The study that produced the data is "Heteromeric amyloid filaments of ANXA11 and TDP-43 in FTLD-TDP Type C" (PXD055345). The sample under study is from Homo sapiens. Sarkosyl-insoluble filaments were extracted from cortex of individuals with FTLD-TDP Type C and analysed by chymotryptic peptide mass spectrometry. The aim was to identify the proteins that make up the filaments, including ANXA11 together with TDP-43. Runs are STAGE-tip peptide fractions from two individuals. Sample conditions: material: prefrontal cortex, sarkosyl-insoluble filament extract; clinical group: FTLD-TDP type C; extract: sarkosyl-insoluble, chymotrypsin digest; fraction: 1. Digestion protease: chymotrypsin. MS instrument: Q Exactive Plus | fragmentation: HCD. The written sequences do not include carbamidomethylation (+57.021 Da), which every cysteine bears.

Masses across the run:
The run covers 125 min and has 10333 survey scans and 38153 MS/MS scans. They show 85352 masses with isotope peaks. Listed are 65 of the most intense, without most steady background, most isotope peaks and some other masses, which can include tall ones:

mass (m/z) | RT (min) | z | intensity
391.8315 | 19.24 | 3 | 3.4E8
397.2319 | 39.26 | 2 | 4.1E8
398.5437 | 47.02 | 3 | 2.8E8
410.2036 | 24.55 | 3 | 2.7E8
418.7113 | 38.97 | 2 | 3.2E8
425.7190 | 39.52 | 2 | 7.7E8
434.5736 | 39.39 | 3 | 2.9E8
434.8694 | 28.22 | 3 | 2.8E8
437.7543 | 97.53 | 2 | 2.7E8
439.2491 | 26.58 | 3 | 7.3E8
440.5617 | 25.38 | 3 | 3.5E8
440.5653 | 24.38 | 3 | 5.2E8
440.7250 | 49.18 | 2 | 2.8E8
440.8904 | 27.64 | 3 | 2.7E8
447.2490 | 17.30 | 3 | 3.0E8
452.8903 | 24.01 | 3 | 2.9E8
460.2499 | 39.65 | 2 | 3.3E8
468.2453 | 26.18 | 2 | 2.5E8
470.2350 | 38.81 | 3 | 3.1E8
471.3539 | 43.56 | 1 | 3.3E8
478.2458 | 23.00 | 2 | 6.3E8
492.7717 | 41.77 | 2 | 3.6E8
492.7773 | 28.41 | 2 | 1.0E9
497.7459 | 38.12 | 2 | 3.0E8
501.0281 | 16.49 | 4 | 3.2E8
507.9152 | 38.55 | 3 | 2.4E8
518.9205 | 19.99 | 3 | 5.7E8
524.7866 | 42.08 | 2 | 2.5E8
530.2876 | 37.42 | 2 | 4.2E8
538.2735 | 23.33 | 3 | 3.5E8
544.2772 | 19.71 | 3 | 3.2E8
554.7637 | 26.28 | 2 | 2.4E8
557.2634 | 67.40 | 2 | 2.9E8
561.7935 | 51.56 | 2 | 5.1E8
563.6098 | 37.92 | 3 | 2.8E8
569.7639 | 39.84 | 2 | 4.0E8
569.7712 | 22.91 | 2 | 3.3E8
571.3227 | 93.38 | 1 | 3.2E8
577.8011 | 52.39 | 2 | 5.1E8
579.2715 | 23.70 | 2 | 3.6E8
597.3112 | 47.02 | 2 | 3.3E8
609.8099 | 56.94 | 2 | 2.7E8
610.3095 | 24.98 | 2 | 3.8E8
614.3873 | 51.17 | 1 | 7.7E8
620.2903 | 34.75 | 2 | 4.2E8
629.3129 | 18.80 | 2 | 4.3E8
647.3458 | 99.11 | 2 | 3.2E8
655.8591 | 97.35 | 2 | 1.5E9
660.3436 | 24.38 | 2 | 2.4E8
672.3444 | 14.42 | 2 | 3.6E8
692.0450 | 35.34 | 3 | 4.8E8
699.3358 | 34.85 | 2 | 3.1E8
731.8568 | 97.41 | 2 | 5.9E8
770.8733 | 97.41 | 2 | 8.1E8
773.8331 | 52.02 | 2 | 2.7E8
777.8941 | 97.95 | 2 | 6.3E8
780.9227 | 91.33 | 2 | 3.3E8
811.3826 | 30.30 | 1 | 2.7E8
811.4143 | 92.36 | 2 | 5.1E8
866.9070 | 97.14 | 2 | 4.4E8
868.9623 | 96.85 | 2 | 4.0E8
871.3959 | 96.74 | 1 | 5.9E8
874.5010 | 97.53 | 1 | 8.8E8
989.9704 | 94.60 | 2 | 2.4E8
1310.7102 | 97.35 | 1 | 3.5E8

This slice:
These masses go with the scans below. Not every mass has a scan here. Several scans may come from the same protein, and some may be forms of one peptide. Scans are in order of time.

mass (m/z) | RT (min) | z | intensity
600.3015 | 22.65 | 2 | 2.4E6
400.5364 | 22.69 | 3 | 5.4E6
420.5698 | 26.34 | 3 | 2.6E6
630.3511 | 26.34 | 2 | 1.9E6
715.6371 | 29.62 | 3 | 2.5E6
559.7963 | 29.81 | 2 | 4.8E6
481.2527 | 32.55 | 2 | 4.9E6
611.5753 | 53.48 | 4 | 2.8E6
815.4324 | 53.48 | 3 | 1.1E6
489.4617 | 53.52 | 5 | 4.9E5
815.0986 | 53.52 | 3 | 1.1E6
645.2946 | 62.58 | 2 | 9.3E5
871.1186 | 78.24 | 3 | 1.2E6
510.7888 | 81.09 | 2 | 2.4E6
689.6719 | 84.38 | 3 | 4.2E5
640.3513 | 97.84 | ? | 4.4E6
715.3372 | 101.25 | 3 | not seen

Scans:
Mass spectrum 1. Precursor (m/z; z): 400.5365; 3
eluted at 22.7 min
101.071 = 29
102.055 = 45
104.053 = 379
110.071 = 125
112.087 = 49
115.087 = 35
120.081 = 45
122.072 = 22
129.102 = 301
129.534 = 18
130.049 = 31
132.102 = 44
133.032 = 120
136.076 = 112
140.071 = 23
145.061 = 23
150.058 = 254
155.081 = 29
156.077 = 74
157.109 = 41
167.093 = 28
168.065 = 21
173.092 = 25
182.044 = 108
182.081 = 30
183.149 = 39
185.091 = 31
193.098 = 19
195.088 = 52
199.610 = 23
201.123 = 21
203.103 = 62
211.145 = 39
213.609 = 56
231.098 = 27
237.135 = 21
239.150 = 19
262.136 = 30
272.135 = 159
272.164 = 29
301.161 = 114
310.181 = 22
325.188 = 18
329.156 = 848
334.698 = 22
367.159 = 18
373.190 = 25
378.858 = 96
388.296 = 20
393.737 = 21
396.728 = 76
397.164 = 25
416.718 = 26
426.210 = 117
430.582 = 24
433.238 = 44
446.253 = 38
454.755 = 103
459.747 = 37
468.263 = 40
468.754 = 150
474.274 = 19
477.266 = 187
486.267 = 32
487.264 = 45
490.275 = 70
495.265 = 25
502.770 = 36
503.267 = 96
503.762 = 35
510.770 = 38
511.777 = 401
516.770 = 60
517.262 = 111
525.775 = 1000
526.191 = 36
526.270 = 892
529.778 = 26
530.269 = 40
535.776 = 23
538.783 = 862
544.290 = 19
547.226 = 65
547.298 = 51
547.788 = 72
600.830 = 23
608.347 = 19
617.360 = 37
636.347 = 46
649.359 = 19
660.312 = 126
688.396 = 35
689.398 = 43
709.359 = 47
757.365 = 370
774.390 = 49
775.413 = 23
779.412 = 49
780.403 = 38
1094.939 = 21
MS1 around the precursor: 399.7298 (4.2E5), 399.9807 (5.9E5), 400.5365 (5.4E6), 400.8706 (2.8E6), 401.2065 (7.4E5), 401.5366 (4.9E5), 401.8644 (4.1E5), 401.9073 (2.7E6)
Interpreted peaks: y1 (150.06) | y7 (774.39) | b2 (272.14) | b3 (329.16) | b4 (426.21) | b4++ (213.61) | b5++ (262.14) | b6 (636.35) | b7++ (396.73) | b9++ (468.75) | b10++ (525.78) | y5-NH3 (547.23) | y6-NH3 (660.31) | y7-NH3 (757.37) | b3-H2O++ (156.08) | b7-NH3 (775.41) | b9-H2O++ (459.75) | b10-H2O++ (516.77) | b10-NH3++ (517.26) | a3 (301.16) | internal GS (145.06) | internal GP (155.08) | internal PL-CO (183.15) | internal PL (211.15) | internal DGPP (367.16) | imm M (104.05) | imm R-NH3 (112.09)
Proposed peptide: RDGPPLRGSNM
P(correct): 0.99

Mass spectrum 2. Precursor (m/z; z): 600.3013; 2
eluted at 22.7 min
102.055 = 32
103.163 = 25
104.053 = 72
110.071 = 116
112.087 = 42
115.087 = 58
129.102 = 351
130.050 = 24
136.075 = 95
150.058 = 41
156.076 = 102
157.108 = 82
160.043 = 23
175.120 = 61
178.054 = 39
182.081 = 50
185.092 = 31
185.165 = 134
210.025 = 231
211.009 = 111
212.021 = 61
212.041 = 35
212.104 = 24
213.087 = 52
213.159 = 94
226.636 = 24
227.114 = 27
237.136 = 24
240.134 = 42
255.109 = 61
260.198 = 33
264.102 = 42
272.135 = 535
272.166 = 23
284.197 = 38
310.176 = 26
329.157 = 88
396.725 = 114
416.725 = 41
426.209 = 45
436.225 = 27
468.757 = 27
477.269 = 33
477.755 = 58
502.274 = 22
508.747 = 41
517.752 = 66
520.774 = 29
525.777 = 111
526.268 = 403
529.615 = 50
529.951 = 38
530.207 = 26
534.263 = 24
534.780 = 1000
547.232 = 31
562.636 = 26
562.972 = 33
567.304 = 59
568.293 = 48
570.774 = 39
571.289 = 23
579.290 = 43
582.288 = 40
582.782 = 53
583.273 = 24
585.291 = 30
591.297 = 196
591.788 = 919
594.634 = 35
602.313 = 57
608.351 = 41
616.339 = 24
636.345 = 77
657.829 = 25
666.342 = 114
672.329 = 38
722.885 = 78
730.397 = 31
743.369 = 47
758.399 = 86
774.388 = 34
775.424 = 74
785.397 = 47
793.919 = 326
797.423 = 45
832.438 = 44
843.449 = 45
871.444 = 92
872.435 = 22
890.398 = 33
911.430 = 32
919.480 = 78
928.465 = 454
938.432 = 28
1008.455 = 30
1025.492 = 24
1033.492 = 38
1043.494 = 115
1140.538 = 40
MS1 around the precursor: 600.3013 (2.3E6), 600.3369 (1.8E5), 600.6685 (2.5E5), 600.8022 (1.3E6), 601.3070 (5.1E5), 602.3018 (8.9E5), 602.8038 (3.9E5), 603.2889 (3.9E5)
Same neutral mass as scan 1, in a different charge state and at about the same time. The peaks in common include scan 1's b3, b4, b6, b7++, b9++, b10++, y1 and y7.
Interpreted peaks: y1 (150.06) | y2 (264.10) | y7 (774.39) | y8 (871.44) | y8++ (436.23) | y9 (928.47) | y10 (1043.49) | b2 (272.14) | b3 (329.16) | b4 (426.21) | b6 (636.35) | b7++ (396.73) | b9++ (468.76) | b10++ (525.78) | y5-NH3 (547.23) | b2-NH3 (255.11) | b7-NH3 (775.42) | b8-NH3 (832.44) | b8-NH3++ (416.73) | b9-NH3 (919.48) | a6 (608.35) | parent-H2O++ (591.30) | parent-NH3++ (591.79) | imm M (104.05) | imm R-NH3 (112.09)
Proposed peptide: RDGPPLRGSNM
P(correct): 0.99

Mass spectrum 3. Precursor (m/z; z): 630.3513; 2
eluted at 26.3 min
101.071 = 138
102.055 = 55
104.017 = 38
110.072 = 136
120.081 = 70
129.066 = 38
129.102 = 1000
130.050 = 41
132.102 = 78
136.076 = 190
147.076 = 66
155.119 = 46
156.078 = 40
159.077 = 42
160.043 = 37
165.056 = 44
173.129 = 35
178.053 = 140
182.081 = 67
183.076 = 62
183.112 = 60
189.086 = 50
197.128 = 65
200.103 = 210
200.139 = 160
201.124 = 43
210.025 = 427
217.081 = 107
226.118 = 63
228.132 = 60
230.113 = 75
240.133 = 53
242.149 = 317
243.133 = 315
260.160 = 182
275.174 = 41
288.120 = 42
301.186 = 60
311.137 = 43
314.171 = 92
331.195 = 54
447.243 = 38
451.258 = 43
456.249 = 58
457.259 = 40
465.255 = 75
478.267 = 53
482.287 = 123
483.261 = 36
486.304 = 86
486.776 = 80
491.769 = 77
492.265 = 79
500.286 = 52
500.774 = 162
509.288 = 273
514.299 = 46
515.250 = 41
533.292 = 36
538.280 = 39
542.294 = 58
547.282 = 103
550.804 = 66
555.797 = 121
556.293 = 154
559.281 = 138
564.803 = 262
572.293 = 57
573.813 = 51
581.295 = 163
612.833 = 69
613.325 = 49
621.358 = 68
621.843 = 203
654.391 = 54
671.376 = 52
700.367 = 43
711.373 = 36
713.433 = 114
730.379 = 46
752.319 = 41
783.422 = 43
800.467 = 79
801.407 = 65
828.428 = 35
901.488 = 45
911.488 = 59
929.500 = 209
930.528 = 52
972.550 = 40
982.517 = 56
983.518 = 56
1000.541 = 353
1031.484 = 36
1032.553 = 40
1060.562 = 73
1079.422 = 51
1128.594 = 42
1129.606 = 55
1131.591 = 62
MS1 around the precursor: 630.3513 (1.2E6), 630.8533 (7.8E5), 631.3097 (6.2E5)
Interpreted peaks: y1 (132.10) | y2 (260.16) | y3 (331.20) | y10 (1060.56) | y11 (1131.59) | b2 (200.14) | b3 (301.19) | b5 (486.30) | b7 (713.43) | b8 (800.47) | b9 (929.50) | b9++ (465.26) | b10 (1000.54) | b10++ (500.77) | b11 (1128.59) | b11++ (564.80) | y2-H2O (242.15) | y2-NH3 (243.13) | y3-NH3 (314.17) | b2-NH3 (183.11) | b9-H2O (911.49) | b9-H2O++ (456.25) | b10-NH3 (983.52) | b10-H2O++ (491.77) | b10-NH3++ (492.27) | b11-H2O++ (555.80) | b11-NH3++ (556.29) | a10 (972.55) | parent-NH3++ (621.84) | internal ATG (230.11) | internal SEA (288.12) | imm Q (101.07) | imm E (102.06) | b11 isotope (1129.61)
Proposed peptide: KATGKNLSEAQL
P(correct): 0.99

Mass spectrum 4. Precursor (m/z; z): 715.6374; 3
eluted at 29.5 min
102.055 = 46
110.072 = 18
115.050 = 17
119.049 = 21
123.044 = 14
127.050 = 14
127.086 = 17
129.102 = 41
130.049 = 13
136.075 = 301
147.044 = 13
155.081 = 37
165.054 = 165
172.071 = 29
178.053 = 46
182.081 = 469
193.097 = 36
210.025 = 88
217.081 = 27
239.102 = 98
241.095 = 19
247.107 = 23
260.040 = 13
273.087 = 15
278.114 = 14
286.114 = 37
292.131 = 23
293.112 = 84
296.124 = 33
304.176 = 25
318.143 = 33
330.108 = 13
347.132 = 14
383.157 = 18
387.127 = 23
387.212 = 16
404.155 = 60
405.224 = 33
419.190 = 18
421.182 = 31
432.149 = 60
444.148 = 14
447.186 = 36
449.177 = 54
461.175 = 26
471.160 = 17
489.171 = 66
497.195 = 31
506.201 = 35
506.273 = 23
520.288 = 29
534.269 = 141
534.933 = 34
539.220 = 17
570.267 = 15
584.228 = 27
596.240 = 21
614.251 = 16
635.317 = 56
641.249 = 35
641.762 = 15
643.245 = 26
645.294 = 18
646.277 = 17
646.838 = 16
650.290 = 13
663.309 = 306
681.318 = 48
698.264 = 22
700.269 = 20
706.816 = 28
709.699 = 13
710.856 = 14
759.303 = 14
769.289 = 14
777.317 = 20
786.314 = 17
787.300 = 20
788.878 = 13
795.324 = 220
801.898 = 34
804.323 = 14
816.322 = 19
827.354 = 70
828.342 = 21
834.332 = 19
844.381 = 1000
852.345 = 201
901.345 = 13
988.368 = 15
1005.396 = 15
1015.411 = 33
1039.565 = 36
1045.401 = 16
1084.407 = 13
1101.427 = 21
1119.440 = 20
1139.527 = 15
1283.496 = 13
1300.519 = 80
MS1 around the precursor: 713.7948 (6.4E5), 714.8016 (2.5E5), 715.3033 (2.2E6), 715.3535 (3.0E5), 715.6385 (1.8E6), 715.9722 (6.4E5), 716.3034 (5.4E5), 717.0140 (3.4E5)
Interpreted peaks: no ion series assigned
Proposed peptide: unassigned

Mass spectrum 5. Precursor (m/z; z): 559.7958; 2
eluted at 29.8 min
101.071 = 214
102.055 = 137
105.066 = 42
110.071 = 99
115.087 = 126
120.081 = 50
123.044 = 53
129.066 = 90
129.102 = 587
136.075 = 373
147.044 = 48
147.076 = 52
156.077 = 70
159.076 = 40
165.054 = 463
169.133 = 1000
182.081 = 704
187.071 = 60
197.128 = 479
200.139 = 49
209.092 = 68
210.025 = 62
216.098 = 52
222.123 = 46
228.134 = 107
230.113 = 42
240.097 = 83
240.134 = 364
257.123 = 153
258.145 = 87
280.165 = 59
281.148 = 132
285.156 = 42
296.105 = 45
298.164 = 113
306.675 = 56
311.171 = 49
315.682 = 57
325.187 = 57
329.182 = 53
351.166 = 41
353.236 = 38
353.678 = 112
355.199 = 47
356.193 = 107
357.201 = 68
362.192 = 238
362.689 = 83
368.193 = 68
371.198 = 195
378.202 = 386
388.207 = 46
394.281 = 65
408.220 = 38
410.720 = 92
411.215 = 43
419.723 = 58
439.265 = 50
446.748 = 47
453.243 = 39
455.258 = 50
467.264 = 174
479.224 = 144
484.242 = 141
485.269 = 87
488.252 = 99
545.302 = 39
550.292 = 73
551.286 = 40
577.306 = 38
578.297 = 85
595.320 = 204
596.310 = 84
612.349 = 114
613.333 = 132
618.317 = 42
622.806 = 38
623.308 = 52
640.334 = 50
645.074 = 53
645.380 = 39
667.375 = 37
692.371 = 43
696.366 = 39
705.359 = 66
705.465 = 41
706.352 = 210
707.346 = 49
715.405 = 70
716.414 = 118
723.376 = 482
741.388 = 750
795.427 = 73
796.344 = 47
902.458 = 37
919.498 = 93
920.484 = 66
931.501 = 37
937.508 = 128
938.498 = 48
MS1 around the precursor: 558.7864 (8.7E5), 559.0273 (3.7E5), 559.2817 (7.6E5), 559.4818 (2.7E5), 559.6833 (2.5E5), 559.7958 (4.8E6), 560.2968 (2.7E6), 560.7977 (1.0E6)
Interpreted peaks: y1 (182.08) | y2 (281.15) | y3 (378.20) | b2 (258.15) | b3 (329.18) | b5 (485.27) | b6 (613.33) | b7 (741.39) | b7++ (371.20) | b8++ (419.72) | b9 (937.51) | y4-H2O (488.25) | b2-H2O (240.13) | b3-H2O (311.17) | b4-H2O (368.19) | b5-H2O (467.26) | b6-H2O (595.32) | b6-NH3 (596.31) | b6-H2O++ (298.16) | b7-H2O (723.38) | b7-H2O++ (362.19) | b7-NH3++ (362.69) | b8-H2O++ (410.72) | b8-NH3++ (411.22) | b9-H2O (919.50) | b9-NH3 (920.48) | a1 (102.06) | parent-NH3++ (551.29) | internal AG (129.07) | internal PV-CO (169.13) | internal PV (197.13) | internal KA (200.14) | internal VQ (228.13) | internal QQ (257.12) | internal GVQ (285.16) | internal QPV (325.19) | internal VQQ (356.19) | internal VQQP (453.24) | imm Q (101.07) | imm Y (136.08)
Proposed peptide: EKAGVQQPVY
P(correct): 0.99

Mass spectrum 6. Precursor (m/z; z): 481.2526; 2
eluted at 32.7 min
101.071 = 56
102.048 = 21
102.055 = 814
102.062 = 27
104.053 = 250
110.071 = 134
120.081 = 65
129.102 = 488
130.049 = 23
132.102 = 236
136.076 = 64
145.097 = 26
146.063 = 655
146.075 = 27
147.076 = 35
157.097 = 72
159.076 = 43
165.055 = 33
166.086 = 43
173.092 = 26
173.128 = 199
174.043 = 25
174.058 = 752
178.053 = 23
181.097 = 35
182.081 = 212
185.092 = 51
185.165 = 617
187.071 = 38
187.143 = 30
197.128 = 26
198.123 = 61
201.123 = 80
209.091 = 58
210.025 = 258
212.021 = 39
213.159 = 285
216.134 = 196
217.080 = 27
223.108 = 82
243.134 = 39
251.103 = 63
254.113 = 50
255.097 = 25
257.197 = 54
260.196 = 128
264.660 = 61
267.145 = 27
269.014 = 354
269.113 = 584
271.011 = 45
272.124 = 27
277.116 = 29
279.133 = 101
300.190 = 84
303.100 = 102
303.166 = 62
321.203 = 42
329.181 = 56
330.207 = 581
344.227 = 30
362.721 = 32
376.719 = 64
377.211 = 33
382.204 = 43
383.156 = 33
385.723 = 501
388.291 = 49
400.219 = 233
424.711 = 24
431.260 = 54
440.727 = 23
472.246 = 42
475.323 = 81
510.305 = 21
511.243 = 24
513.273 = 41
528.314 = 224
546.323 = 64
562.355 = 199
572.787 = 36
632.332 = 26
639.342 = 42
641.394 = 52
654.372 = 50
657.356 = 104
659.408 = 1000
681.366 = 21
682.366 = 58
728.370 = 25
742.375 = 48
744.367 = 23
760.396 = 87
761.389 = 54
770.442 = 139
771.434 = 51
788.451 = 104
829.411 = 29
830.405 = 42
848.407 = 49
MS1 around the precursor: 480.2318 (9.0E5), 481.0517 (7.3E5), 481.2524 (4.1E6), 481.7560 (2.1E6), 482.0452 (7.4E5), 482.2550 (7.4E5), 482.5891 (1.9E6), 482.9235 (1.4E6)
Interpreted peaks: y1 (132.10) | y2 (260.20) | y3 (388.29) | y4 (475.32) | y5 (562.36) | y6 (659.41) | y6++ (330.21) | y7 (788.45) | b1 (174.06) | b2 (303.10) | b7 (830.41) | y6-H2O (641.39) | y6-H2O++ (321.20) | y7-H2O (770.44) | y7-H2O++ (385.72) | a1 (146.06) | parent-H2O++ (472.25) | internal PSS-H2O (254.11) | internal PSS (272.12) | internal SSK (303.17) | internal SKK (344.23) | internal PSSK (400.22) | internal SSKK (431.26) | internal PSSKK (528.31) | imm E (102.06) | imm M (104.05)
Proposed peptide: (ac)-MEPSSKKL
P(correct): 0.99

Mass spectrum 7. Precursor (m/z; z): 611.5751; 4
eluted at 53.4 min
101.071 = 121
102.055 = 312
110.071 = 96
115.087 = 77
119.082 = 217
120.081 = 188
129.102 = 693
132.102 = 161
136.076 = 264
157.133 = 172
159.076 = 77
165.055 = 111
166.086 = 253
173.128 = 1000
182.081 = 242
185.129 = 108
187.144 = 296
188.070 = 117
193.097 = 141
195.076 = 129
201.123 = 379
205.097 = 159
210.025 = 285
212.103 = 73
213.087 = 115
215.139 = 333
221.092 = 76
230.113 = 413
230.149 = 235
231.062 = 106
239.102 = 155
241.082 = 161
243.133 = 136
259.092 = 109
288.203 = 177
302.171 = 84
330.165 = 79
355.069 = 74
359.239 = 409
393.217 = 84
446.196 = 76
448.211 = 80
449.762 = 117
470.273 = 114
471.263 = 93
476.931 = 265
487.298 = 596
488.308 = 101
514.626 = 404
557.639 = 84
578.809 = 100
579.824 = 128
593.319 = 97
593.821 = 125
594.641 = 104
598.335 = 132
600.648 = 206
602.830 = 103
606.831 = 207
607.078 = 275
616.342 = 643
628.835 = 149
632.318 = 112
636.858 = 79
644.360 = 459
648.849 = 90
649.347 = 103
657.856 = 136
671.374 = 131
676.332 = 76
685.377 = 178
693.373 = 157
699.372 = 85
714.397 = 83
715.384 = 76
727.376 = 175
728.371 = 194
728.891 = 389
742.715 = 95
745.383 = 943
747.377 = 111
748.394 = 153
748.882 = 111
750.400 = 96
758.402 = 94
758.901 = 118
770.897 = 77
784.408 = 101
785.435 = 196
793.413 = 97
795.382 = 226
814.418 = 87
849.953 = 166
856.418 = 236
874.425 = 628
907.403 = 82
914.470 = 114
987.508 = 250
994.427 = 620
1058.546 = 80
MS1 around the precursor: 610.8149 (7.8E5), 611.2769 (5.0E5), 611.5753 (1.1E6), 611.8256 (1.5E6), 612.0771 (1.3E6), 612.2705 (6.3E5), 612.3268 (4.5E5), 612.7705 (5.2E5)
Interpreted peaks: y1 (132.10) | y2 (288.20) | y3 (359.24) | y4 (487.30) | y5 (616.34) | y6 (745.38) | y7 (874.43) | y8 (987.51) | y15+++ (600.65) | y19+++ (748.39) | b2 (201.12) | b3 (302.17) | b6 (644.36) | b9 (1058.55) | b10++ (593.82) | b11++ (657.86) | b12++ (693.37) | b13++ (728.89) | b14++ (785.44) | b15++ (849.95) | b16++ (914.47) | y4-NH3 (470.27) | y5-H2O (598.34) | y6-H2O (727.38) | y7-H2O (856.42) | y13-H2O++ (748.88) | b11-H2O++ (648.85) | a2 (173.13) | parent-H2O++++ (607.08) | internal AL-CO (157.13) | internal AL (185.13) | internal LT-CO (187.14) | internal LT (215.14) | internal TK (230.15) | internal EE-H2O (241.08) | internal LE (243.13) | internal EE (259.09) | imm Q (101.07) | imm E (102.06) | b11-H2O++ isotope (649.35)
Proposed peptide: SLTKVDEREKQAALEEEQARL
P(correct): 0.99

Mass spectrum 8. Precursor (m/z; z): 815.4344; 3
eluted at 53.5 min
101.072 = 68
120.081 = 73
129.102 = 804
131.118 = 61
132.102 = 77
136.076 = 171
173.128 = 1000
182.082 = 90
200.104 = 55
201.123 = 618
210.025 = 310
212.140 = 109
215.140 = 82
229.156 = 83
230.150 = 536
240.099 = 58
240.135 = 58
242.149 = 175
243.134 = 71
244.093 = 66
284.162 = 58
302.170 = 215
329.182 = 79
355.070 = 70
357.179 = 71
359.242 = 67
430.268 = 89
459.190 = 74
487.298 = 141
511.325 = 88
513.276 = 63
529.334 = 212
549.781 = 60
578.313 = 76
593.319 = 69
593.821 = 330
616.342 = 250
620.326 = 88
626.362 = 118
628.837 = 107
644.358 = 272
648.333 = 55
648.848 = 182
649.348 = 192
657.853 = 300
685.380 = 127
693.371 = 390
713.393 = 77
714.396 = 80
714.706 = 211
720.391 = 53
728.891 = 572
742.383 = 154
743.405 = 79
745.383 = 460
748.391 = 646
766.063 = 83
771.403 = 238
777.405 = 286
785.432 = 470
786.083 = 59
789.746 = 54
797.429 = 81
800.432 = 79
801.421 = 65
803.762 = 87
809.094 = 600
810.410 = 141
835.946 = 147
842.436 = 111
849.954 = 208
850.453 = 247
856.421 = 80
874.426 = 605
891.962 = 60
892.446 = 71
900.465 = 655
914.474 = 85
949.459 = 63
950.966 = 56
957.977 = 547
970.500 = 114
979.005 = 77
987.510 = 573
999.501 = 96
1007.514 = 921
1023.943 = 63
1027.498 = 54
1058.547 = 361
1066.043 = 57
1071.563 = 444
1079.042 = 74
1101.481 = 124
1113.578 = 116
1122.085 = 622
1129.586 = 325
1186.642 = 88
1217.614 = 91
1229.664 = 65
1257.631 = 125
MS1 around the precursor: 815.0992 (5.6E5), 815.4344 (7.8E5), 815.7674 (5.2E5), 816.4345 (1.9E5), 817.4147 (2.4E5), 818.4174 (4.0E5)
Interpreted peaks: y1 (132.10) | y3 (359.24) | y4 (487.30) | y5 (616.34) | y6 (745.38) | y7 (874.43) | y8 (987.51) | y10 (1129.59) | y11 (1257.63) | y14++ (835.95) | y15++ (900.47) | y16++ (957.98) | y17++ (1007.51) | y18++ (1071.56) | y18+++ (714.71) | y19++ (1122.09) | y19+++ (748.39) | y20+++ (786.08) | b2 (201.12) | b3 (302.17) | b4 (430.27) | b5 (529.33) | b6 (644.36) | b9 (1058.55) | b10 (1186.64) | b10++ (593.82) | b11++ (657.85) | b12++ (693.37) | b13++ (728.89) | b14++ (785.43) | b15++ (849.95) | b16++ (914.47) | b17++ (979.01) | y7-H2O (856.42) | y11-H2O++ (620.33) | y16-NH3++ (949.46) | y19-NH3++ (1113.58) | b3-H2O (284.16) | b5-H2O (511.33) | b11-H2O++ (648.85) | a2 (173.13) | parent-H2O+++ (809.09) | internal QA (200.10) | internal TK-H2O (212.14) | internal LT (215.14) | internal TK (230.15) | internal LE (243.13) | imm Q (101.07) | b11-H2O++ isotope (649.35) | b15++ isotope (850.45)
Proposed peptide: SLTKVDEREKQAALEEEQARL at M+1
P(correct): 0.99

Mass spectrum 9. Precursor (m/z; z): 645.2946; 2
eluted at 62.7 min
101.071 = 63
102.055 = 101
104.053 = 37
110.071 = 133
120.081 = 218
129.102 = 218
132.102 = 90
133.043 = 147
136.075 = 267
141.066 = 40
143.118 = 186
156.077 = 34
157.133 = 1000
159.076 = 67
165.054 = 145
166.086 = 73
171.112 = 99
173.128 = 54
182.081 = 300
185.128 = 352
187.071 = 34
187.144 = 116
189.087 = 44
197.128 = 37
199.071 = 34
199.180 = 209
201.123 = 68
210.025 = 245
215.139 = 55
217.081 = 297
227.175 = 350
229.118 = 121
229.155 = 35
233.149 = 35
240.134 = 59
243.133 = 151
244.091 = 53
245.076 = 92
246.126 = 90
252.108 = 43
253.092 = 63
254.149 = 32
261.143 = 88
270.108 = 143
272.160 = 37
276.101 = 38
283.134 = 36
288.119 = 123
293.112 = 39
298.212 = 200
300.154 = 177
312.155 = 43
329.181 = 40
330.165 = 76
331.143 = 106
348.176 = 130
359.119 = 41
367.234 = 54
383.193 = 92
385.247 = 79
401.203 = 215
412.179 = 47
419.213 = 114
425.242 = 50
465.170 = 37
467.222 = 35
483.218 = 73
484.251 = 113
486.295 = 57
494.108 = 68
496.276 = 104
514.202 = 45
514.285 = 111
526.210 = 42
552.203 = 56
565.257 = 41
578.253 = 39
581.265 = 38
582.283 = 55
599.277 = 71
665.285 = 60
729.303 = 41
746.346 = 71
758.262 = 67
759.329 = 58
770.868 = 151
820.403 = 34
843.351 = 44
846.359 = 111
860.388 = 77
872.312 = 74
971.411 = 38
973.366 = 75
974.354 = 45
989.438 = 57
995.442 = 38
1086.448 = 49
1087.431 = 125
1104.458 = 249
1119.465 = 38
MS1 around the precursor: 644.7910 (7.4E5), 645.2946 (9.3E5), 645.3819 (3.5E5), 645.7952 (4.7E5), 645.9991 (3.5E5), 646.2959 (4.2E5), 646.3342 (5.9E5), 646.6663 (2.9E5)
Interpreted peaks: y1 (182.08) | y6 (759.33) | y7 (846.36) | y9 (1119.47) | b2 (171.11) | b3 (331.14) | a2 (143.12) | imm H (110.07) | imm C(cam) (133.04) | imm Y (136.08)
Proposed peptide: AVCISPDHDIY
P(correct): 0.85

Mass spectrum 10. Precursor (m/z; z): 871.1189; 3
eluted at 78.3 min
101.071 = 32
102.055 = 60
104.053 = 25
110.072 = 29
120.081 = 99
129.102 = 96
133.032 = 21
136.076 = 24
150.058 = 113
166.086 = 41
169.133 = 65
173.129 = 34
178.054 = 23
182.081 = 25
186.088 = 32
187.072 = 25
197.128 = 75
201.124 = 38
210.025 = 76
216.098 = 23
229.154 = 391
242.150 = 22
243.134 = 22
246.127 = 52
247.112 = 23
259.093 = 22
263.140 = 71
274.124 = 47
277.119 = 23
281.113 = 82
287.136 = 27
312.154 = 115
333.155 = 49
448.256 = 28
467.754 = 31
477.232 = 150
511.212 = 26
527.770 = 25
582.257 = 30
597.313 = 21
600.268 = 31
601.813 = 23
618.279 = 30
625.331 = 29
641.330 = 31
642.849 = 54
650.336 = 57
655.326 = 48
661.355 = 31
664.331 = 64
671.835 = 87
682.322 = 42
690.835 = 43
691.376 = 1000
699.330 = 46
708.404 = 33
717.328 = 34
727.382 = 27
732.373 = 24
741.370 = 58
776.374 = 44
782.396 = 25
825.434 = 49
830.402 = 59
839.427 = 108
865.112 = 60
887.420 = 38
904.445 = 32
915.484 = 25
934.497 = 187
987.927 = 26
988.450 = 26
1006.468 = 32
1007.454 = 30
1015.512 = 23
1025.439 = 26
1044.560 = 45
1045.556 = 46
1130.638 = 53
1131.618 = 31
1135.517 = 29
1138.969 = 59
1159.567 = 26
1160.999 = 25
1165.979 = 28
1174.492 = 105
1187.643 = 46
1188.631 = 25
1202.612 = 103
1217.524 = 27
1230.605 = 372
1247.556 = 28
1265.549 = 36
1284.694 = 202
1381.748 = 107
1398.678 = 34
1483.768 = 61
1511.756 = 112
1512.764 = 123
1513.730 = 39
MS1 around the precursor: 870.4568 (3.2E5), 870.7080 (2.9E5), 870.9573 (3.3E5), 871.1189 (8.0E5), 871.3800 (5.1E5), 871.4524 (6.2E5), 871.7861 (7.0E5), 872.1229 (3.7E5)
Interpreted peaks: y1 (182.08) | y6 (708.40) | y8 (934.50) | y8++ (467.75) | y11 (1187.64) | y12 (1284.69) | y12++ (642.85) | y13 (1381.75) | y13++ (691.38) | b2 (187.07) | b8 (830.40) | b9 (887.42) | b10 (1015.51) | b12 (1159.57) | b13 (1230.61) | b14++ (664.33) | b16++ (741.37) | b18++ (839.43) | b11-H2O++ (527.77) | b14-H2O++ (655.33) | b16-H2O++ (732.37) | a1 (102.06) | a13 (1202.61) | parent-H2O+++ (865.11) | internal PV-CO (169.13) | internal SL-CO (173.13) | internal PV (197.13) | internal SL (201.12) | internal GSA (216.10) | internal PPGPV (448.26) | imm Y (136.08)
Proposed peptide: (ac)-SGESARSLGKGSAPPGPVPEGSIRIY
P(correct): 0.99

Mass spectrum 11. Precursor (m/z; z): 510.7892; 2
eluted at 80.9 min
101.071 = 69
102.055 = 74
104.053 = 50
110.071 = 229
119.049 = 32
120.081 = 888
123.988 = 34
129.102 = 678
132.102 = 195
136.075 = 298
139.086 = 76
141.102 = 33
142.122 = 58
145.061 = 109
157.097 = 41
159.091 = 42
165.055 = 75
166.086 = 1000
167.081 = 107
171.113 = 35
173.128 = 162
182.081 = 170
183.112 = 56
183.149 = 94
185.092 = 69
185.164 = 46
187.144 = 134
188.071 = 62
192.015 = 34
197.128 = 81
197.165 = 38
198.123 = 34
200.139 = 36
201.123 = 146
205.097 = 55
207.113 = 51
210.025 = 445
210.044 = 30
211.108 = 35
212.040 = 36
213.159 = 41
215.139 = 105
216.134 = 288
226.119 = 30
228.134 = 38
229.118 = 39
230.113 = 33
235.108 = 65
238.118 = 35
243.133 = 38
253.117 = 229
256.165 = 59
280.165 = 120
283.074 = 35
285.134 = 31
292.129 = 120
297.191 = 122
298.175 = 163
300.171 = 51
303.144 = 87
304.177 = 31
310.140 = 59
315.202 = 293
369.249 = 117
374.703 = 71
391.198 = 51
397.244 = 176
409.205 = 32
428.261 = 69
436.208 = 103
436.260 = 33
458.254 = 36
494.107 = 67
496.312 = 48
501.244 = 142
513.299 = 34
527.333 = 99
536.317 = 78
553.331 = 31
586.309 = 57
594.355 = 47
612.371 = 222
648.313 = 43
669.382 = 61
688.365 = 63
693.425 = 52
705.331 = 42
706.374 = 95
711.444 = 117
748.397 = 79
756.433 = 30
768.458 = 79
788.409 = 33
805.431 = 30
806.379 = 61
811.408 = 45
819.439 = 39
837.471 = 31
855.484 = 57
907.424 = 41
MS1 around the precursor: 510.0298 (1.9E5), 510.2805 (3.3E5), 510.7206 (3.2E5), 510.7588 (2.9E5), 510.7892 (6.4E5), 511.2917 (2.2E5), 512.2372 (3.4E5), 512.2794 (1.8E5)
Interpreted peaks: y1 (166.09) | y2 (253.12) | y3 (310.14) | y4 (409.21) | y7 (706.37) | y8 (805.43) | b2 (216.13) | b3 (315.20) | b6 (612.37) | b7 (711.44) | b8 (768.46) | b9 (855.48) | y2-H2O (235.11) | y3-H2O (292.13) | y4-H2O (391.20) | y7-H2O (688.37) | b2-H2O (198.12) | b3-H2O (297.19) | b3-NH3 (298.18) | b6-H2O (594.36) | b7-H2O (693.43) | b9-H2O (837.47) | internal VPSL (397.24) | imm F (120.08)
Proposed peptide: SKVPSLVGSF
P(correct): 0.99

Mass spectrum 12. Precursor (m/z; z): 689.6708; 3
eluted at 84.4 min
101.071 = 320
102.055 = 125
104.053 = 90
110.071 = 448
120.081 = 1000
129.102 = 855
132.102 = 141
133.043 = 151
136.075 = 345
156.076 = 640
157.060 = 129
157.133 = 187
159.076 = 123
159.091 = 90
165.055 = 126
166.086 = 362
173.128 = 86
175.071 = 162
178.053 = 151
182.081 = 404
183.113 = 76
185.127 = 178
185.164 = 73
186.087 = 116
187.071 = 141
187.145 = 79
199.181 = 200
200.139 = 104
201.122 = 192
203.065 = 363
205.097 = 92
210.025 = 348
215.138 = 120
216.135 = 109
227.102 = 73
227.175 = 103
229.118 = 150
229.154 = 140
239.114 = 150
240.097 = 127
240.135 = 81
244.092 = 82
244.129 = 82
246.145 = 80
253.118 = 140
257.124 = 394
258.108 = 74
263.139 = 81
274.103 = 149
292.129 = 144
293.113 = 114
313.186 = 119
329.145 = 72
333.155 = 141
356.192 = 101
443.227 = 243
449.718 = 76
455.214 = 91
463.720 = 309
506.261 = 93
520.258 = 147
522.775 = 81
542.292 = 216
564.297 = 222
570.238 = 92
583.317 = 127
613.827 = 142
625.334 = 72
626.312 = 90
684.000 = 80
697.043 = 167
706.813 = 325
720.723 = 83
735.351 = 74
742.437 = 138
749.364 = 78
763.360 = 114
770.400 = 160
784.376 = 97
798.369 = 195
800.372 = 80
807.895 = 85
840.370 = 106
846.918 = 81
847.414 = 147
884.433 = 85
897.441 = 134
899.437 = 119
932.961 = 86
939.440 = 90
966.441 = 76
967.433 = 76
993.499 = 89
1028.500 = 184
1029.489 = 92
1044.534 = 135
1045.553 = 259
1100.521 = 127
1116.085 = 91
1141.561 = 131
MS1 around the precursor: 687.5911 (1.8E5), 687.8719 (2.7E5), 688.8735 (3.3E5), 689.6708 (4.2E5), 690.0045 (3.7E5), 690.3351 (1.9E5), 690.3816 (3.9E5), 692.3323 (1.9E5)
Interpreted peaks: y1 (156.08) | y2 (257.12) | y3 (356.19) | y4 (443.23) | y5 (542.29) | y7 (770.40) | y8 (899.44) | y9 (1028.50) | y10 (1141.56) | y15++ (846.92) | y16++ (897.44) | y17++ (932.96) | b2 (203.07) | b3 (274.10) | b8 (798.37) | b9++ (463.72) | b10++ (520.26) | b13++ (706.81) | b14++ (763.36) | y2-H2O (239.11) | y11-H2O++ (626.31) | b9-NH3++ (455.21) | b16-H2O++ (847.41) | a2 (175.07) | parent-NH3+++ (684.00) | imm Q (101.07) | imm E (102.06) | imm H (110.07)
Proposed peptide: SDATSKAHQLEEDIVSVTH
P(correct): 0.99

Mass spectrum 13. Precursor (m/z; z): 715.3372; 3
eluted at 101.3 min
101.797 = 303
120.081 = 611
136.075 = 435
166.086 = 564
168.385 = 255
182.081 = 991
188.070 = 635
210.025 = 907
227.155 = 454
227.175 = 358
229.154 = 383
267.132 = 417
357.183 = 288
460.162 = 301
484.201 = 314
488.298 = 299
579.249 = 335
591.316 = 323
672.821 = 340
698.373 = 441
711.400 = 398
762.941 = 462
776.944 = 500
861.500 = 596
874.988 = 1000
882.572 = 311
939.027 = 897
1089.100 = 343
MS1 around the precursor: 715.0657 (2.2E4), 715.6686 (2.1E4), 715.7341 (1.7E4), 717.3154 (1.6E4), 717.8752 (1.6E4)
Interpreted peaks: no ion series assigned
Proposed peptide: no peptide assigned

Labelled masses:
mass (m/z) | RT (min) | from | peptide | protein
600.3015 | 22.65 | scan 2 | RDGPPLRGSNM | EIF4H
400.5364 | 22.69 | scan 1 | RDGPPLRGSNM | EIF4H
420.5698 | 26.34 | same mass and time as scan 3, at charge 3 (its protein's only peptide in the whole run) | KATGKNLSEAQL | CALML5, a contaminant (rests on one peptide)
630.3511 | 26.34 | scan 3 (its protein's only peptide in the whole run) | KATGKNLSEAQL | CALML5, a contaminant (rests on one peptide)
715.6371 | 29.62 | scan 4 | unassigned | -
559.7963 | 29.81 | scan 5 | EKAGVQQPVY | SLC2A1
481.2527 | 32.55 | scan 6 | (ac)-MEPSSKKL | SLC2A1
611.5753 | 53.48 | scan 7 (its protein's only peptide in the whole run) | SLTKVDEREKQAALEEEQARL | PICALM (rests on one peptide)
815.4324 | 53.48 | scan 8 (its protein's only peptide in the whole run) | SLTKVDEREKQAALEEEQARL at M+1 | PICALM (rests on one peptide)
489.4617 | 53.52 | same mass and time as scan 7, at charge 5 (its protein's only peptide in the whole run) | SLTKVDEREKQAALEEEQARL | PICALM (rests on one peptide)
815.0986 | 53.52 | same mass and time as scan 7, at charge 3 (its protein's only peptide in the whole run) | SLTKVDEREKQAALEEEQARL | PICALM (rests on one peptide)
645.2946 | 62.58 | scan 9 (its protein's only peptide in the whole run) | AVCISPDHDIY | KBTBD6 (rests on one peptide)
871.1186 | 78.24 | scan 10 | (ac)-SGESARSLGKGSAPPGPVPEGSIRIY | GSTO1
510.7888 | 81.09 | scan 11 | SKVPSLVGSF | GSTO1
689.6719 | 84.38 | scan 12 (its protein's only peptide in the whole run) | SDATSKAHQLEEDIVSVTH | TAX1BP1 (rests on one peptide)
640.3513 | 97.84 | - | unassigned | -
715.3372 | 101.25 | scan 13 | unassigned | -

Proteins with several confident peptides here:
- Scans 5 and 6: 2 peptides of Solute carrier family 2, facilitated glucose transporter member 1 (SLC2A1, P11166). These scans cover residues 1-8 and 299-308 of its 492 residues.
- Scans 10 and 11: 2 peptides of Glutathione S-transferase omega-1 (GSTO1, P78417). These scans cover residues 2-27 and 121-130 of its 241 residues.